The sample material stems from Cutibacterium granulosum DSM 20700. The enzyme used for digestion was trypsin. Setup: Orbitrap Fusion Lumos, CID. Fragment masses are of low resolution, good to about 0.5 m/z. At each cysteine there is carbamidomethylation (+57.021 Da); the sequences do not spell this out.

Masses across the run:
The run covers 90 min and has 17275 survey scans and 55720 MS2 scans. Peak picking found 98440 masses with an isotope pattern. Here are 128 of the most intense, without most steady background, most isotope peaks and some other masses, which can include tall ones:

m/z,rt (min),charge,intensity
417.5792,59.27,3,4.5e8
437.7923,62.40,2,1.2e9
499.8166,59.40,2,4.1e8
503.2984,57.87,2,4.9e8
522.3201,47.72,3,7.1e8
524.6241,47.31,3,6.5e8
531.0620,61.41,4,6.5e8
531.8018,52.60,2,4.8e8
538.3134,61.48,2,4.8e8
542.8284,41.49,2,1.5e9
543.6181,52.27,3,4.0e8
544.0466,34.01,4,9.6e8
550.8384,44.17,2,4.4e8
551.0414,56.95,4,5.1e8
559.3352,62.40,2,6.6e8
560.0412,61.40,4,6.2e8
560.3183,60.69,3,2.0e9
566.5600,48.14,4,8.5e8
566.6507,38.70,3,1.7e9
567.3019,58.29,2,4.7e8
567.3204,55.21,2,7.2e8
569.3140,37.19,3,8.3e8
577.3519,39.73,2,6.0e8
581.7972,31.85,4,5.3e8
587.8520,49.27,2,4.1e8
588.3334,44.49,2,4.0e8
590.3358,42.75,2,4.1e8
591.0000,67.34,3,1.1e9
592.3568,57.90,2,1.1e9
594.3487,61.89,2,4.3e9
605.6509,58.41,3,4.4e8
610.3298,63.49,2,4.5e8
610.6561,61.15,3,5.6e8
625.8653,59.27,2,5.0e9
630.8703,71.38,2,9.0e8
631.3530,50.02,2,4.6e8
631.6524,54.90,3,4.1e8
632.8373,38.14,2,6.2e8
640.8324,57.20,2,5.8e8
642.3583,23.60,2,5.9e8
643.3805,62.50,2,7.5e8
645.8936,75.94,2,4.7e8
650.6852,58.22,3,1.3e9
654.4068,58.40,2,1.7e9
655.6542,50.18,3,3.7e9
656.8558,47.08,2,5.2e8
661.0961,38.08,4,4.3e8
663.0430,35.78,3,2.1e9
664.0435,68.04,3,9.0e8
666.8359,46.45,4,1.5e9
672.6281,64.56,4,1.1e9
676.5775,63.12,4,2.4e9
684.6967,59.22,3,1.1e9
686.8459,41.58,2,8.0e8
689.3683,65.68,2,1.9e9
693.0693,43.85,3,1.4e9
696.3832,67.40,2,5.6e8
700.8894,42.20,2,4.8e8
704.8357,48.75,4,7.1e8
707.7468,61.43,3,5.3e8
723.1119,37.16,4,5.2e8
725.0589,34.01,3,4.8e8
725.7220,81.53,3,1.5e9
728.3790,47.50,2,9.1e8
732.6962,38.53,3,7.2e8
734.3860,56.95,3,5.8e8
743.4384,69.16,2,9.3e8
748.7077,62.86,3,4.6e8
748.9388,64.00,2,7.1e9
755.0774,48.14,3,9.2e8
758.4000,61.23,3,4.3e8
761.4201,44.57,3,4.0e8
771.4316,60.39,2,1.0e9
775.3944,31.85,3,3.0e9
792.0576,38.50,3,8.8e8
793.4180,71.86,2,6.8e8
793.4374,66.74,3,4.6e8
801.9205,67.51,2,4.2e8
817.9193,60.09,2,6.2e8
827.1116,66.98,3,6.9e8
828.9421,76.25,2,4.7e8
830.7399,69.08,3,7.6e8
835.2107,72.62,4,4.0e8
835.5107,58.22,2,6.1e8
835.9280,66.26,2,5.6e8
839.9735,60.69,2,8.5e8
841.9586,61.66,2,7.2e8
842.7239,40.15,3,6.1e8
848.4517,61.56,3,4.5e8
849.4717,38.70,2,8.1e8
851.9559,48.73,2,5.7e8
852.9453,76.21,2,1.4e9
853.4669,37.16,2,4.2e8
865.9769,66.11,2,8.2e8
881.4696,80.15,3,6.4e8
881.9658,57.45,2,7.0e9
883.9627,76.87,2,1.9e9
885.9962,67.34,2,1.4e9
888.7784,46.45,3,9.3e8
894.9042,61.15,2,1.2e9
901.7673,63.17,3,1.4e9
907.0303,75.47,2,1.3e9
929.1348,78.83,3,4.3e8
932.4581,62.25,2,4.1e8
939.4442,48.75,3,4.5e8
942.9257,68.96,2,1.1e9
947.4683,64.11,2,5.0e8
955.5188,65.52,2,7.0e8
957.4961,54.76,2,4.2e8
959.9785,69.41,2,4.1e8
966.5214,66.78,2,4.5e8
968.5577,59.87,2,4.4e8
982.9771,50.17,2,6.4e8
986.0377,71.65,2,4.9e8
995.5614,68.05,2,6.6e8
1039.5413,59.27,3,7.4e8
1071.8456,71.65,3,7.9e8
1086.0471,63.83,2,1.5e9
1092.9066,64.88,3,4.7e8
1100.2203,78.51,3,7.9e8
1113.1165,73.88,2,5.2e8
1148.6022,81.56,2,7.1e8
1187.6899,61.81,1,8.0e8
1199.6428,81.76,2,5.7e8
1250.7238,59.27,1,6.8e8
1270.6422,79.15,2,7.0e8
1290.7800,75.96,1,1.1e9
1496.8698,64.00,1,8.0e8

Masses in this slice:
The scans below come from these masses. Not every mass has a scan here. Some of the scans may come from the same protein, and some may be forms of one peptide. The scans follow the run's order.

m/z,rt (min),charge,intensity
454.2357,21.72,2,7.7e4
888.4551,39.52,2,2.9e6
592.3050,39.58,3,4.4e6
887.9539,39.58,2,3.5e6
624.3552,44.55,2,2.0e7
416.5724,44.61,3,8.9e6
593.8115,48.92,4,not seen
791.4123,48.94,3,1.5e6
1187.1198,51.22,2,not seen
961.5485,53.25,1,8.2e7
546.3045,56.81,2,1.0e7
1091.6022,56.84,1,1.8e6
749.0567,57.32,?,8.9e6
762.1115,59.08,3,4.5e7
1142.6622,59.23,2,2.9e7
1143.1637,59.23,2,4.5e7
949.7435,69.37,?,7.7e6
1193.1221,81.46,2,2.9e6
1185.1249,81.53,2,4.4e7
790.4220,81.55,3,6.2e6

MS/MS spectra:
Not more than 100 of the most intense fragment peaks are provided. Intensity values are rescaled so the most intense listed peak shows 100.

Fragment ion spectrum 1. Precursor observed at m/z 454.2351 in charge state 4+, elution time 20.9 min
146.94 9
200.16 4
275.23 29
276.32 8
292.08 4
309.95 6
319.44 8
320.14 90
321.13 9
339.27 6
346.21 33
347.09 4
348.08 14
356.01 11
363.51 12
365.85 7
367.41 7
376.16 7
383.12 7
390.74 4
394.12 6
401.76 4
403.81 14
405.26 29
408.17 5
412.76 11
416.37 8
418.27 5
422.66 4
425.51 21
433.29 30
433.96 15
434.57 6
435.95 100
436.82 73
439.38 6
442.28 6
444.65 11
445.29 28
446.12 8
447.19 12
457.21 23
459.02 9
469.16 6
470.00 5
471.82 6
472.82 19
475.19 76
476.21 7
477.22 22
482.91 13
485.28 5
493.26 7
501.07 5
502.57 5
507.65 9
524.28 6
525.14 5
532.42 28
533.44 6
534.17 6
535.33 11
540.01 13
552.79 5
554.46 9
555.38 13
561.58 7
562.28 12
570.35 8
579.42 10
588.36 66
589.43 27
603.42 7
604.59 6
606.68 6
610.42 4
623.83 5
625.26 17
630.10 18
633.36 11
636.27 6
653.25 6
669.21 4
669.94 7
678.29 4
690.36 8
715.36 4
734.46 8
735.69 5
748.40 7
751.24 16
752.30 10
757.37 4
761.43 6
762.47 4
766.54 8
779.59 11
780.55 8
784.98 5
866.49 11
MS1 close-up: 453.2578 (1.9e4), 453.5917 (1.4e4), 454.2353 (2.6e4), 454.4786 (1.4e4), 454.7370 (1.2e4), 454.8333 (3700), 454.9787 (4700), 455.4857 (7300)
Marked peaks: -
Proposed sequence: unassigned

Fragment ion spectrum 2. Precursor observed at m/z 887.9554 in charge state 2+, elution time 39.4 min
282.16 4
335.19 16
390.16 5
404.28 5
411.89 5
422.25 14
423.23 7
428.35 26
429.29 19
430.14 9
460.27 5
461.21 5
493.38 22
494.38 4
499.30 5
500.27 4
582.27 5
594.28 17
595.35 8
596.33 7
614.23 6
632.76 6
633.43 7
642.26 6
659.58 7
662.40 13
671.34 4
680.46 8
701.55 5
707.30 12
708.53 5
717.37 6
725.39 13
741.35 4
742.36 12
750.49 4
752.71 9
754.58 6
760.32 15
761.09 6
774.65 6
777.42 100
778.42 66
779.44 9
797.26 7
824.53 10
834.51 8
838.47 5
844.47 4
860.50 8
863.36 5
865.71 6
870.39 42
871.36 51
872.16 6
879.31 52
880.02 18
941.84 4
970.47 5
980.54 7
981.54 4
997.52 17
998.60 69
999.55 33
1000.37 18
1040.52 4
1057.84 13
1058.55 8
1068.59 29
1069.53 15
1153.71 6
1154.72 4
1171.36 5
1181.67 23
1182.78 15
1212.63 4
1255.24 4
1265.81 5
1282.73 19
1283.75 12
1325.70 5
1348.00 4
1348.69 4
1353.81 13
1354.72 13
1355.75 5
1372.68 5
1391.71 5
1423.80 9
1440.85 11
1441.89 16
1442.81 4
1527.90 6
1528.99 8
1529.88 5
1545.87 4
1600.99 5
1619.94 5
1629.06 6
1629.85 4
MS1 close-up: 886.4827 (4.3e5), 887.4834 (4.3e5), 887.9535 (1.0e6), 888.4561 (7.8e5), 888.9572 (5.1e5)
Marked peaks:
| m/z | ion |
|---|---|
| 335.19 | y3 |
| 404.28 | y4-H2O |
| 422.25 | y4 |
| 428.35 | b4 |
| 493.38 | y5 |
| 494.38 | y5 M+1 |
| 594.28 | y6 |
| 595.35 | y6 M+1 |
| 662.40 | b6 |
| 760.32 | b7-NH3 |
| 777.42 | b7 |
| 834.51 | b8 |
| 879.31 | prec-H2O²⁺ |
| 997.52 | b9 |
| 998.60 | y10 |
| 999.55 | y10 M+1 |
| 1068.59 | b10 |
| 1069.53 | b10 M+1 |
| 1181.67 | b11 |
| 1182.78 | b11 M+1 |
| 1282.73 | b12 |
| 1283.75 | b12 M+1 |
| 1325.70 | a13 |
| 1353.81 | b13 |
| 1354.72 | b13 M+1 |
| 1423.80 | b14-NH3 |
| 1440.85 | b14 |
| 1527.90 | b15 |
Proposed sequence: RTVASFDGYALTASSTK - almost certain

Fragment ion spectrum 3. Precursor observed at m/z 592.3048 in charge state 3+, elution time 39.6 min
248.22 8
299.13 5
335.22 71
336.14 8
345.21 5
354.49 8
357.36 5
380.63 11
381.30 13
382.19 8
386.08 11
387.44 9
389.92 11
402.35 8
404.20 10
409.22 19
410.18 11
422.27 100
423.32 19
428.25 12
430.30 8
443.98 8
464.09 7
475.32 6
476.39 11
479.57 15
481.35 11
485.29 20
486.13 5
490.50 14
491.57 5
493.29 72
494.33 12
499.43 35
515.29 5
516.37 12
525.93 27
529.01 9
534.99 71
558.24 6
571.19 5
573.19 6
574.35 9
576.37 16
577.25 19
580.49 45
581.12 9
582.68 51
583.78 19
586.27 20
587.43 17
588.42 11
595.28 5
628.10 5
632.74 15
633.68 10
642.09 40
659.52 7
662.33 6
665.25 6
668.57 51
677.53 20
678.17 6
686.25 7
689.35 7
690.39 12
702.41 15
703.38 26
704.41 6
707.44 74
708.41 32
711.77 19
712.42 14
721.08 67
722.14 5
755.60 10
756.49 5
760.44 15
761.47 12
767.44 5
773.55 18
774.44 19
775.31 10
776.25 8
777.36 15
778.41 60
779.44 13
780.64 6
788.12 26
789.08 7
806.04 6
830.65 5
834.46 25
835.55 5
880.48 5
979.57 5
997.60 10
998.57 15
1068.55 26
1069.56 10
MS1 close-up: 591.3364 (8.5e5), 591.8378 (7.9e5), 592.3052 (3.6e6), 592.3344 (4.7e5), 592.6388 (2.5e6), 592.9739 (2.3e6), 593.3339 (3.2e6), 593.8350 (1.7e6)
Same neutral mass as scan 2, in a different charge state and at about the same time. The peaks in common include scan 2's b7, b8, b9, b10, y3, y4, y5 and y10.
Marked peaks:
| m/z | ion |
|---|---|
| 248.22 | y2 |
| 335.22 | y3 |
| 357.36 | b3 |
| 389.92 | y8²⁺ |
| 404.20 | y4-H2O |
| 422.27 | y4 |
| 423.32 | y4 M+1 |
| 428.25 | b4 |
| 475.32 | y5-H2O |
| 493.29 | y5 |
| 494.33 | y5 M+1 |
| 499.43 | b9²⁺ |
| 515.29 | b5 |
| 525.93 | b10-H2O²⁺ |
| 534.99 | b10²⁺ |
| 576.37 | y6-H2O |
| 642.09 | b12²⁺ |
| 662.33 | b6 |
| 668.57 | b13-H2O²⁺ |
| 677.53 | b13²⁺ |
| 689.35 | y7-H2O |
| 690.39 | y7-NH3 |
| 707.44 | y7 |
| 708.41 | y7 M+1 |
| 721.08 | b14²⁺ |
| 755.60 | b15-H2O²⁺ |
| 760.44 | b7-NH3 or y8-H2O |
| 777.36 | b7 |
| 778.41 | y8 |
| 779.44 | y8 M+1 |
| 834.46 | b8 |
| 835.55 | b8 M+1 |
| 979.57 | b9-H2O |
| 997.60 | b9 |
| 998.57 | y10 |
| 1068.55 | b10 |
| 1069.56 | b10 M+1 |
Proposed sequence: RTVASFDGYALTASSTK - almost certain

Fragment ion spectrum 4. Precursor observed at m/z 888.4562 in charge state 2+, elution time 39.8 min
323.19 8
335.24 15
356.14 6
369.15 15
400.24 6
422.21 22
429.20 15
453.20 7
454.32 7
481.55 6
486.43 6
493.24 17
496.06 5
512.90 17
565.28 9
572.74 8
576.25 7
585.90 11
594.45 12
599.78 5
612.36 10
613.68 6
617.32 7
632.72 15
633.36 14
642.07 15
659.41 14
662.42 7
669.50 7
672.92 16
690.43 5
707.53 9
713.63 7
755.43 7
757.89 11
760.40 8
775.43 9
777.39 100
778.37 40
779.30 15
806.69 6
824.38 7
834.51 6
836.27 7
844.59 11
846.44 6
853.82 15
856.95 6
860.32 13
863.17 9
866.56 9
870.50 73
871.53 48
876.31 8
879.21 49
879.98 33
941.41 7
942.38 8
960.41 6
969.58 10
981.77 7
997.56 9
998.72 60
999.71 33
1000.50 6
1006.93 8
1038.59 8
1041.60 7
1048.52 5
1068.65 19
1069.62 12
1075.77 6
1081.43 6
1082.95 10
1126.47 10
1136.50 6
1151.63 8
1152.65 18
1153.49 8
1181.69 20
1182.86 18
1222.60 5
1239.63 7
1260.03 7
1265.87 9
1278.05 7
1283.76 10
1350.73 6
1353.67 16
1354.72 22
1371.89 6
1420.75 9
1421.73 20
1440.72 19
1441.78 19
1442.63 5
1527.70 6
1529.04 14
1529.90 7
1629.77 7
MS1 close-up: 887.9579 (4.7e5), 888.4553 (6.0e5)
Marked peaks:
| m/z | ion |
|---|---|
| 335.24 | y3 |
| 400.24 | a4 |
| 422.21 | y4 |
| 493.24 | y5 |
| 576.25 | y6-H2O |
| 594.45 | y6 |
| 642.07 | b12²⁺ |
| 662.42 | b6 |
| 690.43 | y7-NH3 |
| 707.53 | y7 |
| 777.39 | b7 |
| 834.51 | b8 |
| 879.21 | prec-H2O²⁺ |
| 941.41 | y9 |
| 997.56 | b9 |
| 998.72 | y10 |
| 999.71 | y10 M+1 |
| 1068.65 | b10 |
| 1069.62 | b10 M+1 |
| 1181.69 | b11 |
| 1182.86 | b11 M+1 |
| 1353.67 | b13 |
| 1440.72 | b14 |
| 1441.78 | b14 M+1 |
| 1527.70 | b15 |
Proposed sequence: RTVASFDGYALTASSTK selected as M+1 - almost certain

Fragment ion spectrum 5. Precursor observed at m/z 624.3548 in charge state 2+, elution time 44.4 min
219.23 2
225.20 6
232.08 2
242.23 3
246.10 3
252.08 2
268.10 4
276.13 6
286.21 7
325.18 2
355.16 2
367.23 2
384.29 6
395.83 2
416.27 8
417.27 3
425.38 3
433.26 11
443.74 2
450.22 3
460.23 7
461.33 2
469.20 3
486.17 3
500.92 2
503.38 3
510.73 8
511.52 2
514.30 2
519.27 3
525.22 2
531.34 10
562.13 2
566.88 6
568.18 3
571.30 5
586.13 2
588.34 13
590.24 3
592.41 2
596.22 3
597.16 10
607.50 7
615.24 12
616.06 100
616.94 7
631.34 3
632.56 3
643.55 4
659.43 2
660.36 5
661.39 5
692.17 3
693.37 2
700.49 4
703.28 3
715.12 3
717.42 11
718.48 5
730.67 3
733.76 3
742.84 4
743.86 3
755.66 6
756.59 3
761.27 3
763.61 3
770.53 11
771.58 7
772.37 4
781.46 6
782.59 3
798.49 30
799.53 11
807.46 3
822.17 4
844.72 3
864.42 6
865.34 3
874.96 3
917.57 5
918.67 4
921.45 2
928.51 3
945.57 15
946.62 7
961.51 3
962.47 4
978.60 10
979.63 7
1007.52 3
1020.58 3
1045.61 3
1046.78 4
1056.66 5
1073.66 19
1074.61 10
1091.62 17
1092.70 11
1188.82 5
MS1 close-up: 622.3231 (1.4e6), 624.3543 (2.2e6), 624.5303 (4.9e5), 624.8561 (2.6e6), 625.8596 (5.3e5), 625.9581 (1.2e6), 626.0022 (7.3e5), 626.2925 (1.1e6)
Marked peaks:
| m/z | ion |
|---|---|
| 242.23 | a2 |
| 367.23 | b3-NH3 |
| 384.29 | b3 |
| 450.22 | y3 |
| 503.38 | a4 |
| 514.30 | b4-NH3 |
| 531.34 | b4 |
| 571.30 | b5-NH3 |
| 588.34 | b5 |
| 615.24 | prec-H2O²⁺ |
| 660.36 | y5 |
| 717.42 | y6 |
| 718.48 | y6 M+1 |
| 770.53 | a7 |
| 781.46 | b7-NH3 |
| 782.59 | b7-NH3 M+1 |
| 798.49 | b7 |
| 799.53 | b7 M+1 |
| 864.42 | y7 |
| 865.34 | y7 M+1 |
| 928.51 | b8-NH3 |
| 945.57 | b8 |
| 946.62 | b8 M+1 |
| 961.51 | y8-NH3 |
| 978.60 | y8 |
| 979.63 | y8 M+1 |
| 1056.66 | b9-NH3 |
| 1073.66 | b9 |
| 1091.62 | y9 |
| 1092.70 | y9 M+1 |
Proposed sequence: RINFGPIFQR - almost certain

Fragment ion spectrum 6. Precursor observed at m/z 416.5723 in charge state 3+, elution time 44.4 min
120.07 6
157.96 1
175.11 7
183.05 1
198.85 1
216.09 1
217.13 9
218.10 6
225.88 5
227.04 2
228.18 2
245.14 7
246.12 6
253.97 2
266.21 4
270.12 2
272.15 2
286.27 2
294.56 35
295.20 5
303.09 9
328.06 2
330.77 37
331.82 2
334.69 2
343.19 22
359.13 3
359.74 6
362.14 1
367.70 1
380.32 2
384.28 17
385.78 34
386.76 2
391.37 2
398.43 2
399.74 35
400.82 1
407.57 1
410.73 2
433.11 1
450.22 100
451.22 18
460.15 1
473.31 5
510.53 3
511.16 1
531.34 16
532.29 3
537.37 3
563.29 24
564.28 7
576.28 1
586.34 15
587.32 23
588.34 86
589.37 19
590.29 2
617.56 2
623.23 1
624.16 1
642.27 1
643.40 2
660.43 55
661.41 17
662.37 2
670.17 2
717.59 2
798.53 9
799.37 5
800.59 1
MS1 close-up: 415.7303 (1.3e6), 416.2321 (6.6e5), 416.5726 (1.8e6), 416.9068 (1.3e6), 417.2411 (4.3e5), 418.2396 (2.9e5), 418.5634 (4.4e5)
The same neutral mass as scan 5, in a different charge state and at about the same time. Shared peaks include that scan's b3, b4, b5, b7, y3 and y5.
Marked peaks:
| m/z | ion |
|---|---|
| 120.07 | F immonium |
| 175.11 | y1 |
| 225.88 | y3²⁺ |
| 266.21 | b4²⁺ |
| 294.56 | b5²⁺ |
| 303.09 | y2 |
| 330.77 | y5²⁺ |
| 343.19 | b6²⁺ |
| 359.13 | y6²⁺ |
| 384.28 | b3 |
| 399.74 | b7²⁺ |
| 450.22 | y3 |
| 451.22 | y3 M+1 |
| 473.31 | b8²⁺ |
| 531.34 | b4 |
| 532.29 | b4 M+1 |
| 563.29 | y4 |
| 564.28 | y4 M+1 |
| 588.34 | b5 |
| 589.37 | b5 M+1 |
| 660.43 | y5 |
| 661.41 | y5 M+1 |
| 798.53 | b7 |
| 799.37 | b7 M+1 |
Proposed sequence: RINFGPIFQR - almost certain

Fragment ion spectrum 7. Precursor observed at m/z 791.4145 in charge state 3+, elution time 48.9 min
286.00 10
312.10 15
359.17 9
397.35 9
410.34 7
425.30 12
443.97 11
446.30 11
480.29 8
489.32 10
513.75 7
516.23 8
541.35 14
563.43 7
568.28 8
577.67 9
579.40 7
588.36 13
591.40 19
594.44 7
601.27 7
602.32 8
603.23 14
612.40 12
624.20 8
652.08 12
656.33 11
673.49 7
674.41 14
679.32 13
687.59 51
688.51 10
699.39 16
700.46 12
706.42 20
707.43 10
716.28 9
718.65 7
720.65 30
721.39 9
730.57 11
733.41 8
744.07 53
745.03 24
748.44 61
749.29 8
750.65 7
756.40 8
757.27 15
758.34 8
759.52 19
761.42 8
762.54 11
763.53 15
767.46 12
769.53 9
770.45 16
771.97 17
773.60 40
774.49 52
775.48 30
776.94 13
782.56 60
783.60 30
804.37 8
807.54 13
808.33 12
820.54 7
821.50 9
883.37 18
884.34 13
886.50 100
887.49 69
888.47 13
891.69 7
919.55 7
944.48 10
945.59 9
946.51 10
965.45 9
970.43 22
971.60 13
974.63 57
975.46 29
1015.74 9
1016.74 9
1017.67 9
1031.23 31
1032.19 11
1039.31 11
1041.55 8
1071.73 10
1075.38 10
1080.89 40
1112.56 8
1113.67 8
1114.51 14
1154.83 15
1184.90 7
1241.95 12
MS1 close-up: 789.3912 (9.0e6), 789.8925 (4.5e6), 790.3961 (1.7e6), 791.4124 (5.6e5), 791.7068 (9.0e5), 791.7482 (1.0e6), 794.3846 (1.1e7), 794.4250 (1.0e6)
Marked peaks:
| m/z | ion |
|---|---|
| 312.10 | b3 |
| 425.30 | b4 |
| 443.97 | y8²⁺ |
| 446.30 | y4 |
| 652.08 | b13²⁺ |
| 656.33 | y6-H2O |
| 674.41 | y6 |
| 687.59 | b14²⁺ |
| 720.65 | y21³⁺ |
| 744.07 | b15²⁺ |
| 886.50 | y8 |
| 887.49 | y8 M+1 |
| 974.63 | y19²⁺ |
| 1031.23 | y20²⁺ |
| 1080.89 | y21²⁺ |
Proposed sequence: IVVIGTGN[+0.9840]GHSHEAIPDLDVTAR - about even

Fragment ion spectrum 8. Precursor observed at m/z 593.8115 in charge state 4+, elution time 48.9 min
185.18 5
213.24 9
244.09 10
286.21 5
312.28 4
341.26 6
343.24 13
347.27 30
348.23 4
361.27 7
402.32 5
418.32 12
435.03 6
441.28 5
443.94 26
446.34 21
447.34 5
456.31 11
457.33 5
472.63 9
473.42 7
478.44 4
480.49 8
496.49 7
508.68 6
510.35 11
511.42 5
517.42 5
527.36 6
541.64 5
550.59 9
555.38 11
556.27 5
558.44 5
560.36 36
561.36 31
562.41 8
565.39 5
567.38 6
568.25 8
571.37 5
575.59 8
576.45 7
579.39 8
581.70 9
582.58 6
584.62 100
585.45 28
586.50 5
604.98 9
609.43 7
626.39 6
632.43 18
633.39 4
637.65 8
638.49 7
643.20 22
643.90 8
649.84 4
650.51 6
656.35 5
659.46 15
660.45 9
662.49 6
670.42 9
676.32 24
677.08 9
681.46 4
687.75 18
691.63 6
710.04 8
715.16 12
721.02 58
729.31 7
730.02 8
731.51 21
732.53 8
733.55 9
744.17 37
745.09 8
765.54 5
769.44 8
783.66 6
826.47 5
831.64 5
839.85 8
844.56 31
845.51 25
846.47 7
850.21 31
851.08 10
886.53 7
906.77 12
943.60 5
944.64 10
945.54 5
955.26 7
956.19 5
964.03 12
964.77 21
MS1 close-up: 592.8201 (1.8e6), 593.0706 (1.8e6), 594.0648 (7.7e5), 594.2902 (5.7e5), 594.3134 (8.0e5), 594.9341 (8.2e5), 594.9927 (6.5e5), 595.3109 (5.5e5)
Marked peaks:
| m/z | ion |
|---|---|
| 185.18 | a2 |
| 213.24 | b2 |
| 312.28 | b3 |
| 347.27 | y3 |
| 443.94 | y8²⁺ |
| 446.34 | y4 |
| 447.34 | y4 M+1 |
| 565.39 | b6-H2O |
| 604.98 | b18³⁺ |
| 676.32 | b20³⁺ |
| 687.75 | b14²⁺ or y20³⁺ |
| 721.02 | y21³⁺ |
| 744.17 | b15²⁺ |
| 850.21 | b17²⁺ |
| 886.53 | y8 |
| 906.77 | b18²⁺ |
| 964.03 | b19²⁺ |
Proposed sequence: IVVIGTGN[+0.9840]GHSHEAIPDLDVTAR - more likely than not

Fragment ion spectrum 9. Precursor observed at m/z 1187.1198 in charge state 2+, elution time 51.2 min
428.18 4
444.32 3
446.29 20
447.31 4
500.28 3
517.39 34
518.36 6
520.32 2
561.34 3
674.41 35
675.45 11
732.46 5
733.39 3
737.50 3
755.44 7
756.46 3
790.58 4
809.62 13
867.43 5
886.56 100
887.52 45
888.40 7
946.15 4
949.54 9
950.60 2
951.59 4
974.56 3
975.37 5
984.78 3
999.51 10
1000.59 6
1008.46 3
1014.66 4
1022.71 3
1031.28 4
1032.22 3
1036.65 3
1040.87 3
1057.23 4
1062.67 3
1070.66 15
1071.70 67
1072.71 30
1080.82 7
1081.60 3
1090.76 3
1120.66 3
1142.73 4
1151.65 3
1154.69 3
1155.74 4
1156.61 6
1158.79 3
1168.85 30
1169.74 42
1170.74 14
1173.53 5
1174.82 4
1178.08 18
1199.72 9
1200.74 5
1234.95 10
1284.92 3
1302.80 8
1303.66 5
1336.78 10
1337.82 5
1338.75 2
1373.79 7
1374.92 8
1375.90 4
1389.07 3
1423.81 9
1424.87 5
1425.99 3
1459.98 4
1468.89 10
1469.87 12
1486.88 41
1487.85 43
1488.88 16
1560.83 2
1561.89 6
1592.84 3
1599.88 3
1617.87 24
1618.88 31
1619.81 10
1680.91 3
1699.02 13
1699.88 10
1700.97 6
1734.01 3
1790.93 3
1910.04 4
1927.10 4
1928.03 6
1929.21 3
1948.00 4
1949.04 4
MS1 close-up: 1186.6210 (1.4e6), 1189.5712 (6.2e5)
Marked peaks:
| m/z | ion |
|---|---|
| 446.29 | y4 |
| 447.31 | y4 M+1 |
| 561.34 | y5 |
| 674.41 | y6 |
| 675.45 | y6 M+1 |
| 737.50 | b8-H2O |
| 755.44 | b8 |
| 756.46 | b8 M+1 |
| 809.62 | y15²⁺ |
| 886.56 | y8 |
| 887.52 | y8 M+1 |
| 946.15 | y18²⁺ |
| 949.54 | b10 |
| 950.60 | b10 M+1 |
| 974.56 | y19²⁺ |
| 999.51 | y9 |
| 1000.59 | y9 M+1 |
| 1036.65 | b11 |
| 1070.66 | y10 |
| 1071.70 | y21-H2O²⁺ |
| 1155.74 | b12-H2O |
| 1156.61 | b12-NH3 |
| 1173.53 | b12 |
| 1199.72 | y11 |
| 1200.74 | y11 M+1 |
| 1302.80 | b13 |
| 1303.66 | b13 M+1 |
| 1336.78 | y12 |
| 1337.82 | y12 M+1 |
| 1373.79 | b14 |
| 1374.92 | b14 M+1 |
| 1423.81 | y13 |
| 1424.87 | y13 M+1 |
| 1468.89 | b15-H2O |
| 1469.87 | b15-NH3 |
| 1486.88 | b15 |
| 1487.85 | b15 M+1 |
| 1560.83 | y14 |
| 1599.88 | y15-H2O |
| 1617.87 | y15 |
| 1680.91 | b17-H2O |
| 1699.02 | b17 |
| 1699.88 | b17 M+1 |
| 1910.04 | b19-NH3 |
| 1927.10 | b19 |
| 1948.00 | y19 |
| 1949.04 | y19 M+1 |
Proposed sequence: IVVIGTGN[+0.9840]GHSHEAIPDLDVTAR selected as M+1 - highly likely

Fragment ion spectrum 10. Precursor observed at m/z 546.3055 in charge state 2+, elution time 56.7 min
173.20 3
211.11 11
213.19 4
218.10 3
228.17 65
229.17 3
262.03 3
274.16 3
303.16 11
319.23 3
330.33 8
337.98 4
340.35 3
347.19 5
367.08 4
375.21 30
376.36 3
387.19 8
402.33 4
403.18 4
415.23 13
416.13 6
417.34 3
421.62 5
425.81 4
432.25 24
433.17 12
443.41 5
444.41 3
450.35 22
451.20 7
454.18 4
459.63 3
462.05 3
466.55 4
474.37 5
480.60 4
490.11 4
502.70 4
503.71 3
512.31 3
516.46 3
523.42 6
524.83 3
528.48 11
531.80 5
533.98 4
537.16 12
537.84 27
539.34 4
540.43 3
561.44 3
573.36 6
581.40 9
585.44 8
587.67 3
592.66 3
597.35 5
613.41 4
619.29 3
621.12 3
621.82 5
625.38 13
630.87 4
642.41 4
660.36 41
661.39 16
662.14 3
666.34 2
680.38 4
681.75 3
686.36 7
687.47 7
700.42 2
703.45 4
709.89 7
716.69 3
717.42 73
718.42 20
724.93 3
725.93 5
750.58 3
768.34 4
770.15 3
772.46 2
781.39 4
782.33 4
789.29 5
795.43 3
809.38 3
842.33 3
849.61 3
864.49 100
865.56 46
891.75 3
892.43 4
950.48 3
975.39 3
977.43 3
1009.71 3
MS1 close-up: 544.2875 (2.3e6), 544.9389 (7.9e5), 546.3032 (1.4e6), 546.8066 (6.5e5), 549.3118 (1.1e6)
Compared with scan 5, the neutral mass is about 156.10 Da lighter. Recurring here: that scan's y3, y5, y6 and y7. Shifted by that mass: scan 5's b3 to 228.17 (b2 here), b4 to 375.21 (b3 here), b7 to 642.41 (b6 here).
Marked peaks:
| m/z | ion |
|---|---|
| 211.11 | b2-NH3 |
| 228.17 | b2 |
| 303.16 | y2 |
| 347.19 | a3 |
| 375.21 | b3 |
| 376.36 | b3 M+1 |
| 415.23 | b4-NH3 |
| 432.25 | b4 or y3-H2O |
| 450.35 | y3 |
| 451.20 | y3 M+1 |
| 512.31 | b5-NH3 |
| 537.16 | prec-H2O²⁺ |
| 625.38 | b6-NH3 |
| 642.41 | b6 |
| 660.36 | y5 |
| 661.39 | y5 M+1 |
| 700.42 | y6-NH3 |
| 717.42 | y6 |
| 718.42 | y6 M+1 |
| 772.46 | b7-NH3 |
| 864.49 | y7 |
| 865.56 | y7 M+1 |
Proposed sequence: INFGPIFQR - almost certain

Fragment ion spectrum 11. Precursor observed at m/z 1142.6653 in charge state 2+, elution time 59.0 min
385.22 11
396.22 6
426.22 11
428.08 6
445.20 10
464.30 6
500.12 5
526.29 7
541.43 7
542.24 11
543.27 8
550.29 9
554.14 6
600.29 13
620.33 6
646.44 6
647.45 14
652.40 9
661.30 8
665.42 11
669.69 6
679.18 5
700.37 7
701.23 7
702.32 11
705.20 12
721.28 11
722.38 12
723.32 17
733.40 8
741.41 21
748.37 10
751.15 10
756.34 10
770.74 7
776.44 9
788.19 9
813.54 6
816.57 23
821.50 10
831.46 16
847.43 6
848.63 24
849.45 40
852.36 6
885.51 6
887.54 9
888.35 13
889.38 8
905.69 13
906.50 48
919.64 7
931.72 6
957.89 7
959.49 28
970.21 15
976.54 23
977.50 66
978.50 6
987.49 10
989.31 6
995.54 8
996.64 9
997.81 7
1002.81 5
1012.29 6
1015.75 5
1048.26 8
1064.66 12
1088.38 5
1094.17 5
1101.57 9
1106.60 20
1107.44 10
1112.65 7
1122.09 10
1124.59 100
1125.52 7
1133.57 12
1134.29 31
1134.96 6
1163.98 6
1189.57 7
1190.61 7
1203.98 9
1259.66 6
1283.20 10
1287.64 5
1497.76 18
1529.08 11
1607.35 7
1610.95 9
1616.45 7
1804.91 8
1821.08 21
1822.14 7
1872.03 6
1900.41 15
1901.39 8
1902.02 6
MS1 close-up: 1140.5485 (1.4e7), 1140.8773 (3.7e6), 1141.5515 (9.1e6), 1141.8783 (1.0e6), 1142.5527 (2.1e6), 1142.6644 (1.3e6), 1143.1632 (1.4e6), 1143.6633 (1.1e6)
Marked peaks:
| m/z | ion |
|---|---|
| 385.22 | y3 |
| 464.30 | b4 |
| 646.44 | a6 |
| 721.28 | y14²⁺ |
| 756.34 | y7 |
| 816.57 | a8 |
| 1002.81 | b10 |
| 1064.66 | y21²⁺ |
| 1101.57 | b11 |
| 1133.57 | prec-H2O²⁺ |
| 1287.64 | b13 |
| 1497.76 | y15 |
| 1529.08 | b15 |
| 1610.95 | y16 |
| 1821.08 | y18 |
| 1822.14 | y18 M+1 |
| 1872.03 | a19 |
Proposed sequence: RPPIPIIGGTVVSIQGGQELPR - almost certain

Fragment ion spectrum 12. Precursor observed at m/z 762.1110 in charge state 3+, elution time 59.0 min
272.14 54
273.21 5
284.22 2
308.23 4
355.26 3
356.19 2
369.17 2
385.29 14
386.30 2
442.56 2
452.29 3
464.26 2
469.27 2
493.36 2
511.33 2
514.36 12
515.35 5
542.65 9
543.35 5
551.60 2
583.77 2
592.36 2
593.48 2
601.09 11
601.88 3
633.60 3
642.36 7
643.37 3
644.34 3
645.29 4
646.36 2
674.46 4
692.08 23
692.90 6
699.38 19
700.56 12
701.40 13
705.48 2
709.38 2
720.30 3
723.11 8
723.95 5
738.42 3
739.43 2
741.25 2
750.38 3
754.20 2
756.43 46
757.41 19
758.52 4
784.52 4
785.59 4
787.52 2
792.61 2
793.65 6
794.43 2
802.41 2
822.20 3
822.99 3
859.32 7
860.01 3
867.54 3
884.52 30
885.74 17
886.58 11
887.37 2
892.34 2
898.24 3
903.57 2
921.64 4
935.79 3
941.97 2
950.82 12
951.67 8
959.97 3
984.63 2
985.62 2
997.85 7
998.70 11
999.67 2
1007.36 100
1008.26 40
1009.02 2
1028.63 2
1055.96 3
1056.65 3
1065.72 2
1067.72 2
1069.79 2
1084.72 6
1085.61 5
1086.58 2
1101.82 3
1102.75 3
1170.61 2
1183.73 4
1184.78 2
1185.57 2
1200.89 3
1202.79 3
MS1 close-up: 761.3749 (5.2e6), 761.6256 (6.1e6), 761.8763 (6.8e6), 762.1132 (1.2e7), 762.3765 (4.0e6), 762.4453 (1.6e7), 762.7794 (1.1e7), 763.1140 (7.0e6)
Same neutral mass as scan 11, in a different charge state and at about the same time. Recurring here: that scan's b4, b11, y3 and y7.
Marked peaks:
| m/z | ion |
|---|---|
| 272.14 | y2 |
| 385.29 | y3 |
| 386.30 | y3 M+1 |
| 464.26 | b4 |
| 514.36 | y4 |
| 515.35 | y4 M+1 |
| 542.65 | b11-H2O²⁺ or y10²⁺ |
| 601.09 | b12²⁺ |
| 642.36 | y5 |
| 643.37 | y5 M+1 |
| 674.46 | b6 |
| 692.08 | b14-H2O²⁺ |
| 699.38 | y6 |
| 701.40 | b14²⁺ |
| 738.42 | y7-H2O |
| 756.43 | y7 |
| 757.41 | y7 M+1 |
| 787.52 | b7 |
| 793.65 | b16²⁺ |
| 884.52 | y8 |
| 950.82 | b19²⁺ |
| 985.62 | b10-NH3 |
| 1007.36 | b20²⁺ |
| 1101.82 | b11 |
| 1200.89 | b12 |
Proposed sequence: RPPIPIIGGTVVSIQGGQELPR - almost certain

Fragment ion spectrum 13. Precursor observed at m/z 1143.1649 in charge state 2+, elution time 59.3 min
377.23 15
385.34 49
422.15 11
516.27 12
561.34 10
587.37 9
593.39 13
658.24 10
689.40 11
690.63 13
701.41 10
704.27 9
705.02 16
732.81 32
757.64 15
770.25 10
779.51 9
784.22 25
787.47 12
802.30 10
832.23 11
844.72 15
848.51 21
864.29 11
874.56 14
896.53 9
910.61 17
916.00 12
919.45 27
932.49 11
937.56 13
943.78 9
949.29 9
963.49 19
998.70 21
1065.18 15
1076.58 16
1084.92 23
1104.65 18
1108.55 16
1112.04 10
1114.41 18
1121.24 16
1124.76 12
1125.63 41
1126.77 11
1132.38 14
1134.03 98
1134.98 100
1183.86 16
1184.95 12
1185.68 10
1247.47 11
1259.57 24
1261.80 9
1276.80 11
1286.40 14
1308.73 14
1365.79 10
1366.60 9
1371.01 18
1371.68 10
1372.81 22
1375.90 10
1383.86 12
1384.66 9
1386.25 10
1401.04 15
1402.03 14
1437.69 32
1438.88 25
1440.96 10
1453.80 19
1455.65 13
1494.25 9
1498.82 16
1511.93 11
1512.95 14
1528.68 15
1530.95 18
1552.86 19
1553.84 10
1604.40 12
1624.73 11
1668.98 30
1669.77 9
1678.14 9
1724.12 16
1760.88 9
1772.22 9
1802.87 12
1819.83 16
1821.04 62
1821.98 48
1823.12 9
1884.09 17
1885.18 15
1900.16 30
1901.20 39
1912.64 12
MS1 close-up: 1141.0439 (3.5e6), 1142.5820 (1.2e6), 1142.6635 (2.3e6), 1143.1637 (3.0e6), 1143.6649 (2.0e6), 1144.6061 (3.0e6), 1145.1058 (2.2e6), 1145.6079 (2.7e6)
Marked peaks:
| m/z | ion |
|---|---|
| 385.34 | y3 |
| 561.34 | b5 |
| 787.47 | b7 |
| 844.72 | b8 |
| 1134.03 | prec-H2O²⁺ |
| 1183.86 | y11 or b12-NH3 |
| 1365.79 | y13-H2O |
| 1366.60 | y13-H2O M+1 |
| 1383.86 | y13 |
| 1401.04 | b14 |
| 1402.03 | b14 M+1 |
| 1440.96 | y14 |
| 1511.93 | b15-NH3 |
| 1724.12 | y17 |
| 1821.04 | y18 |
| 1821.98 | y18 M+1 |
| 1900.16 | b19 |
| 1901.20 | b19 M+1 |
Proposed sequence: RPPIPIIGGTVVSIQGGQELPR selected as M+1 - about even or RPPIPIIGGTVVSIQGGQ[+0.9840]ELPR - less likely

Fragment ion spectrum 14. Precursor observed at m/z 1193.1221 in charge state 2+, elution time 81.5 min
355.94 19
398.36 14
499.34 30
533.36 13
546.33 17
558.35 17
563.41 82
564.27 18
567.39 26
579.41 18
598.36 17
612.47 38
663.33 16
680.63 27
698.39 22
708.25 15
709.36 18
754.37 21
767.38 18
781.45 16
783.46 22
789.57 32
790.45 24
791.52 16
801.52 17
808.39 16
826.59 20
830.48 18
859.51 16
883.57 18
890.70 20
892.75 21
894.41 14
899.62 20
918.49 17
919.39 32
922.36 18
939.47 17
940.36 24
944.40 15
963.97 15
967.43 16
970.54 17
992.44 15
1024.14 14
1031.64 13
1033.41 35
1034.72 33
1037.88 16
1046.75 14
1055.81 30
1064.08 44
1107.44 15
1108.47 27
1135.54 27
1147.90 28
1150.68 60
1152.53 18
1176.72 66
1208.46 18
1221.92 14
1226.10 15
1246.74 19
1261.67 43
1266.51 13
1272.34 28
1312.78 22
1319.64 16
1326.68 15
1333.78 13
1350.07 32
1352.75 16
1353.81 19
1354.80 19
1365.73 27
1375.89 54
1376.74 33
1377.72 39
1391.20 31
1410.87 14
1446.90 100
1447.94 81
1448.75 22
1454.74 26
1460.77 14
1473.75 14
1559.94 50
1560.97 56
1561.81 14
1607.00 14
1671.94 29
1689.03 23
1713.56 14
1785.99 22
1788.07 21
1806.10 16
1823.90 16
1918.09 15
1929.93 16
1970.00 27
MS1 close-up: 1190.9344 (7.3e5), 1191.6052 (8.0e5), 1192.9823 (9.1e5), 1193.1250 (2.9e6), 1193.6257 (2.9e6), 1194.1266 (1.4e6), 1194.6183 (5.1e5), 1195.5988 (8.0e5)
Marked peaks:
| m/z | ion |
|---|---|
| 398.36 | y3-H2O |
| 546.33 | y4-NH3 |
| 563.41 | y4 |
| 564.27 | y4 M+1 |
| 567.39 | b6-H2O |
| 698.39 | b7 |
| 789.57 | y6 |
| 808.39 | b8-H2O |
| 826.59 | b8 |
| 918.49 | y7 |
| 939.47 | b9 |
| 1033.41 | y8 |
| 1261.67 | y10 |
| 1352.75 | b13 |
| 1375.89 | y11 |
| 1376.74 | y11 M+1 |
| 1446.90 | y12 |
| 1447.94 | y12 M+1 |
| 1559.94 | y13 |
| 1560.97 | y13 M+1 |
| 1806.10 | b17-NH3 |
| 1970.00 | b18 |
Proposed sequence: TSAPLDLQLANDLDELIM[+15.9949]QLR - almost certain

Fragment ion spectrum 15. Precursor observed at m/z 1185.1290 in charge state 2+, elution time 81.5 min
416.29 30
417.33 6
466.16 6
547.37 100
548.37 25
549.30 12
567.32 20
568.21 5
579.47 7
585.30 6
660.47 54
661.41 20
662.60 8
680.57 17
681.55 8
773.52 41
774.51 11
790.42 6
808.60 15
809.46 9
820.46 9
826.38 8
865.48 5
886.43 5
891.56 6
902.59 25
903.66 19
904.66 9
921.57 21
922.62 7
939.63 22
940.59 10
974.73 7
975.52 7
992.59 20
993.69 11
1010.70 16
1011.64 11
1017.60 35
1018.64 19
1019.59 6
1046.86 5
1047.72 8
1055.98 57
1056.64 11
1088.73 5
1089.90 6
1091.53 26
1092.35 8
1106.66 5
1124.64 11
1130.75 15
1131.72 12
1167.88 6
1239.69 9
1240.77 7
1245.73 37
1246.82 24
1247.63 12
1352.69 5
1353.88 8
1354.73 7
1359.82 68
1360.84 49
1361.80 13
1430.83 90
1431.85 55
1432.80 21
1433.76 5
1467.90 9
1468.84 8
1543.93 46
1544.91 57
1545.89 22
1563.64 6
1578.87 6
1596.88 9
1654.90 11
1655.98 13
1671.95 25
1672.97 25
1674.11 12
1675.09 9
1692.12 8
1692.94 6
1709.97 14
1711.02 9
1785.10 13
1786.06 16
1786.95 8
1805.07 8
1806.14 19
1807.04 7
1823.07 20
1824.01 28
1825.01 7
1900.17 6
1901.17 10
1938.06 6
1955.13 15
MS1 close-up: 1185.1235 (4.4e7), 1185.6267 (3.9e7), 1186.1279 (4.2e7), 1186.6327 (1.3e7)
Against scan 14, the neutral mass is about 15.99 Da lighter. Shared peaks include scan 14's b8, b9 and b13. Moved by the same mass: scan 14's y4 to 547.37, y6 to 773.52, y7 to 902.59, y8 to 1017.60, y10 to 1245.73.
Marked peaks:
| m/z | ion |
|---|---|
| 416.29 | y3 |
| 417.33 | y3 M+1 |
| 547.37 | y4 |
| 548.37 | y4 M+1 |
| 567.32 | b6-H2O |
| 568.21 | b6-H2O M+1 |
| 585.30 | b6 |
| 660.47 | y5 |
| 661.41 | y5 M+1 |
| 680.57 | y11²⁺ or b7-H2O |
| 773.52 | y6 |
| 774.51 | y6 M+1 |
| 808.60 | b8-H2O |
| 826.38 | b8 |
| 902.59 | y7 |
| 903.66 | y7 M+1 |
| 921.57 | b9-H2O |
| 939.63 | b9 |
| 940.59 | b9 M+1 |
| 992.59 | b10-H2O |
| 993.69 | b10-H2O M+1 |
| 1010.70 | b10 |
| 1011.64 | b10 M+1 |
| 1017.60 | y8 |
| 1018.64 | y8 M+1 |
| 1055.98 | y18²⁺ |
| 1106.66 | b11-H2O |
| 1124.64 | b11 |
| 1130.75 | y9 |
| 1131.72 | y9 M+1 |
| 1239.69 | b12 |
| 1240.77 | b12 M+1 |
| 1245.73 | y10 |
| 1246.82 | y10 M+1 |
| 1352.69 | b13 |
| 1359.82 | y11 |
| 1360.84 | y11 M+1 |
| 1430.83 | y12 |
| 1431.85 | y12 M+1 |
| 1467.90 | b14 |
| 1468.84 | b14 M+1 |
| 1543.93 | y13 |
| 1578.87 | b15-H2O |
| 1596.88 | b15 |
| 1654.90 | y14-NH3 |
| 1655.98 | y14-NH3 M+1 |
| 1671.95 | y14 |
| 1672.97 | y14 M+1 |
| 1709.97 | b16 |
| 1711.02 | b16 M+1 |
| 1785.10 | y15 |
| 1786.06 | y15 M+1 |
| 1805.07 | b17-H2O |
| 1823.07 | b17 |
| 1824.01 | b17 M+1 |
| 1900.17 | y16 |
Proposed sequence: TSAPLDLQLANDLDELIMQLR - almost certain

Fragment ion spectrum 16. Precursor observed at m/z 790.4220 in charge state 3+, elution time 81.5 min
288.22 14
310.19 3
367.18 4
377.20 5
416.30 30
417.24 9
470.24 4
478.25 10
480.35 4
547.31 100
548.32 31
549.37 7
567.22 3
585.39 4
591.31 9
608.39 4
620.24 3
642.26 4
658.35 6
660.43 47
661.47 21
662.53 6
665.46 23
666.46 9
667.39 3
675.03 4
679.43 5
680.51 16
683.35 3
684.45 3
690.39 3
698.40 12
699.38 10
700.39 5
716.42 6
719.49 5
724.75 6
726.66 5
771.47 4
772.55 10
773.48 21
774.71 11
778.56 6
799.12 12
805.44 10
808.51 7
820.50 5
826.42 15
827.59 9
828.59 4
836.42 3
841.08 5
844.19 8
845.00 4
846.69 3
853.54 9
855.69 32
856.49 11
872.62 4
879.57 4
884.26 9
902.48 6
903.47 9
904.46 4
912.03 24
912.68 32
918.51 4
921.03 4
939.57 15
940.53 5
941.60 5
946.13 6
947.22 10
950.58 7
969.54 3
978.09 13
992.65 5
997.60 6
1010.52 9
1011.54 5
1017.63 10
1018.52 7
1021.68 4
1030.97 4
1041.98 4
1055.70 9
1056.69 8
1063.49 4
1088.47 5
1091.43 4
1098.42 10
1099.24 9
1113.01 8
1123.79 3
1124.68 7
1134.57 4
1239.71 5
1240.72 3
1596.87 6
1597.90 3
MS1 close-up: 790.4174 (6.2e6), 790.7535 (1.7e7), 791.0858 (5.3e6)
Same neutral mass as scan 15, at another charge and at about the same time. Recurring here: that scan's b15, y3, y4, y5, y6, y7, y8 and y18²⁺.
Marked peaks:
| m/z | ion |
|---|---|
| 288.22 | y2 |
| 416.30 | y3 |
| 417.24 | y3 M+1 |
| 470.24 | b5 |
| 547.31 | y4 |
| 548.32 | y4 M+1 |
| 585.39 | b6 |
| 660.43 | y5 |
| 661.47 | y5 M+1 |
| 680.51 | y11²⁺ |
| 698.40 | b7 |
| 772.55 | y13²⁺ |
| 773.48 | y6 |
| 799.12 | b15²⁺ |
| 808.51 | b8-H2O |
| 826.42 | b8 |
| 827.59 | b8 M+1 |
| 836.42 | y14²⁺ |
| 855.69 | b16²⁺ |
| 902.48 | y7 |
| 903.47 | b17-H2O²⁺ or b17-NH3²⁺ |
| 912.03 | b17²⁺ |
| 939.57 | b9 |
| 940.53 | b9 M+1 |
| 950.58 | y16²⁺ |
| 1010.52 | b10 |
| 1011.54 | b10 M+1 |
| 1017.63 | y8 |
| 1018.52 | y8 M+1 |
| 1055.70 | y18²⁺ |
| 1098.42 | b20²⁺ |
| 1124.68 | b11 |
| 1134.57 | y20²⁺ |
| 1239.71 | b12 |
| 1240.72 | b12 M+1 |
| 1596.87 | b15 |
| 1597.90 | b15 M+1 |
Proposed sequence: TSAPLDLQLANDLDELIMQLR - almost certain

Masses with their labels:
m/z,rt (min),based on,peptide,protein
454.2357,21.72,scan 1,unlabelled,-
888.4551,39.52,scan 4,RTVASFDGYALTASSTK selected as M+1,Molybdopterin molybdenumtransferase (A0A9X5R2I2)
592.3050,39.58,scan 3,RTVASFDGYALTASSTK,Molybdopterin molybdenumtransferase (A0A9X5R2I2)
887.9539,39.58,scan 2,RTVASFDGYALTASSTK,Molybdopterin molybdenumtransferase (A0A9X5R2I2)
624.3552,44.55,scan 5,RINFGPIFQR,tRNA adenosine deaminase (A0A9X5LS30)
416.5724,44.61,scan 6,RINFGPIFQR,tRNA adenosine deaminase (A0A9X5LS30)
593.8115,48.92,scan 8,IVVIGTGN[+0.9840]GHSHEAIPDLDVTAR (uncertain),"Molybdopterin molybdenumtransferase (A0A9X5R2I2), if the peptide is right"
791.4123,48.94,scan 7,IVVIGTGN[+0.9840]GHSHEAIPDLDVTAR (uncertain),"Molybdopterin molybdenumtransferase (A0A9X5R2I2), if the peptide is right"
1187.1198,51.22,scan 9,IVVIGTGN[+0.9840]GHSHEAIPDLDVTAR selected as M+1,Molybdopterin molybdenumtransferase (A0A9X5R2I2)
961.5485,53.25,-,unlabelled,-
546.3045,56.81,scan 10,INFGPIFQR,tRNA adenosine deaminase (A0A9X5LS30)
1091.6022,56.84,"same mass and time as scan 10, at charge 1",INFGPIFQR,tRNA adenosine deaminase (A0A9X5LS30)
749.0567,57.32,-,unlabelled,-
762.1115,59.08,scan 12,RPPIPIIGGTVVSIQGGQELPR,Molybdopterin molybdenumtransferase (A0A9X5R2I2)
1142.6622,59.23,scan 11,RPPIPIIGGTVVSIQGGQELPR,Molybdopterin molybdenumtransferase (A0A9X5R2I2)
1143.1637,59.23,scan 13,RPPIPIIGGTVVSIQGGQELPR selected as M+1 (only a guess),"Molybdopterin molybdenumtransferase (A0A9X5R2I2), if the peptide is right"
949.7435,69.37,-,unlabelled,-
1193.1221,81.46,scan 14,TSAPLDLQLANDLDELIM[+15.9949]QLR,tRNA adenosine deaminase (A0A9X5LS30)
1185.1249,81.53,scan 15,TSAPLDLQLANDLDELIMQLR,tRNA adenosine deaminase (A0A9X5LS30)
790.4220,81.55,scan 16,TSAPLDLQLANDLDELIMQLR,tRNA adenosine deaminase (A0A9X5LS30)

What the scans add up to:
- Scans 2, 3, 4, 9, 11 and 12: 3 peptides of Molybdopterin molybdenumtransferase (L860_08495, A0A9X5R2I2). These scans cover residues 78-94, 109-130 and 202-224 of its 423 residues. Scans 7, 8 and 13 may belong here too.
- Scans 5, 6, 10, 14, 15 and 16: 3 peptides of tRNA adenosine deaminase (L860_08955, A0A9X5LS30). These scans cover residues 87-107 and 209-218 of its 225 residues.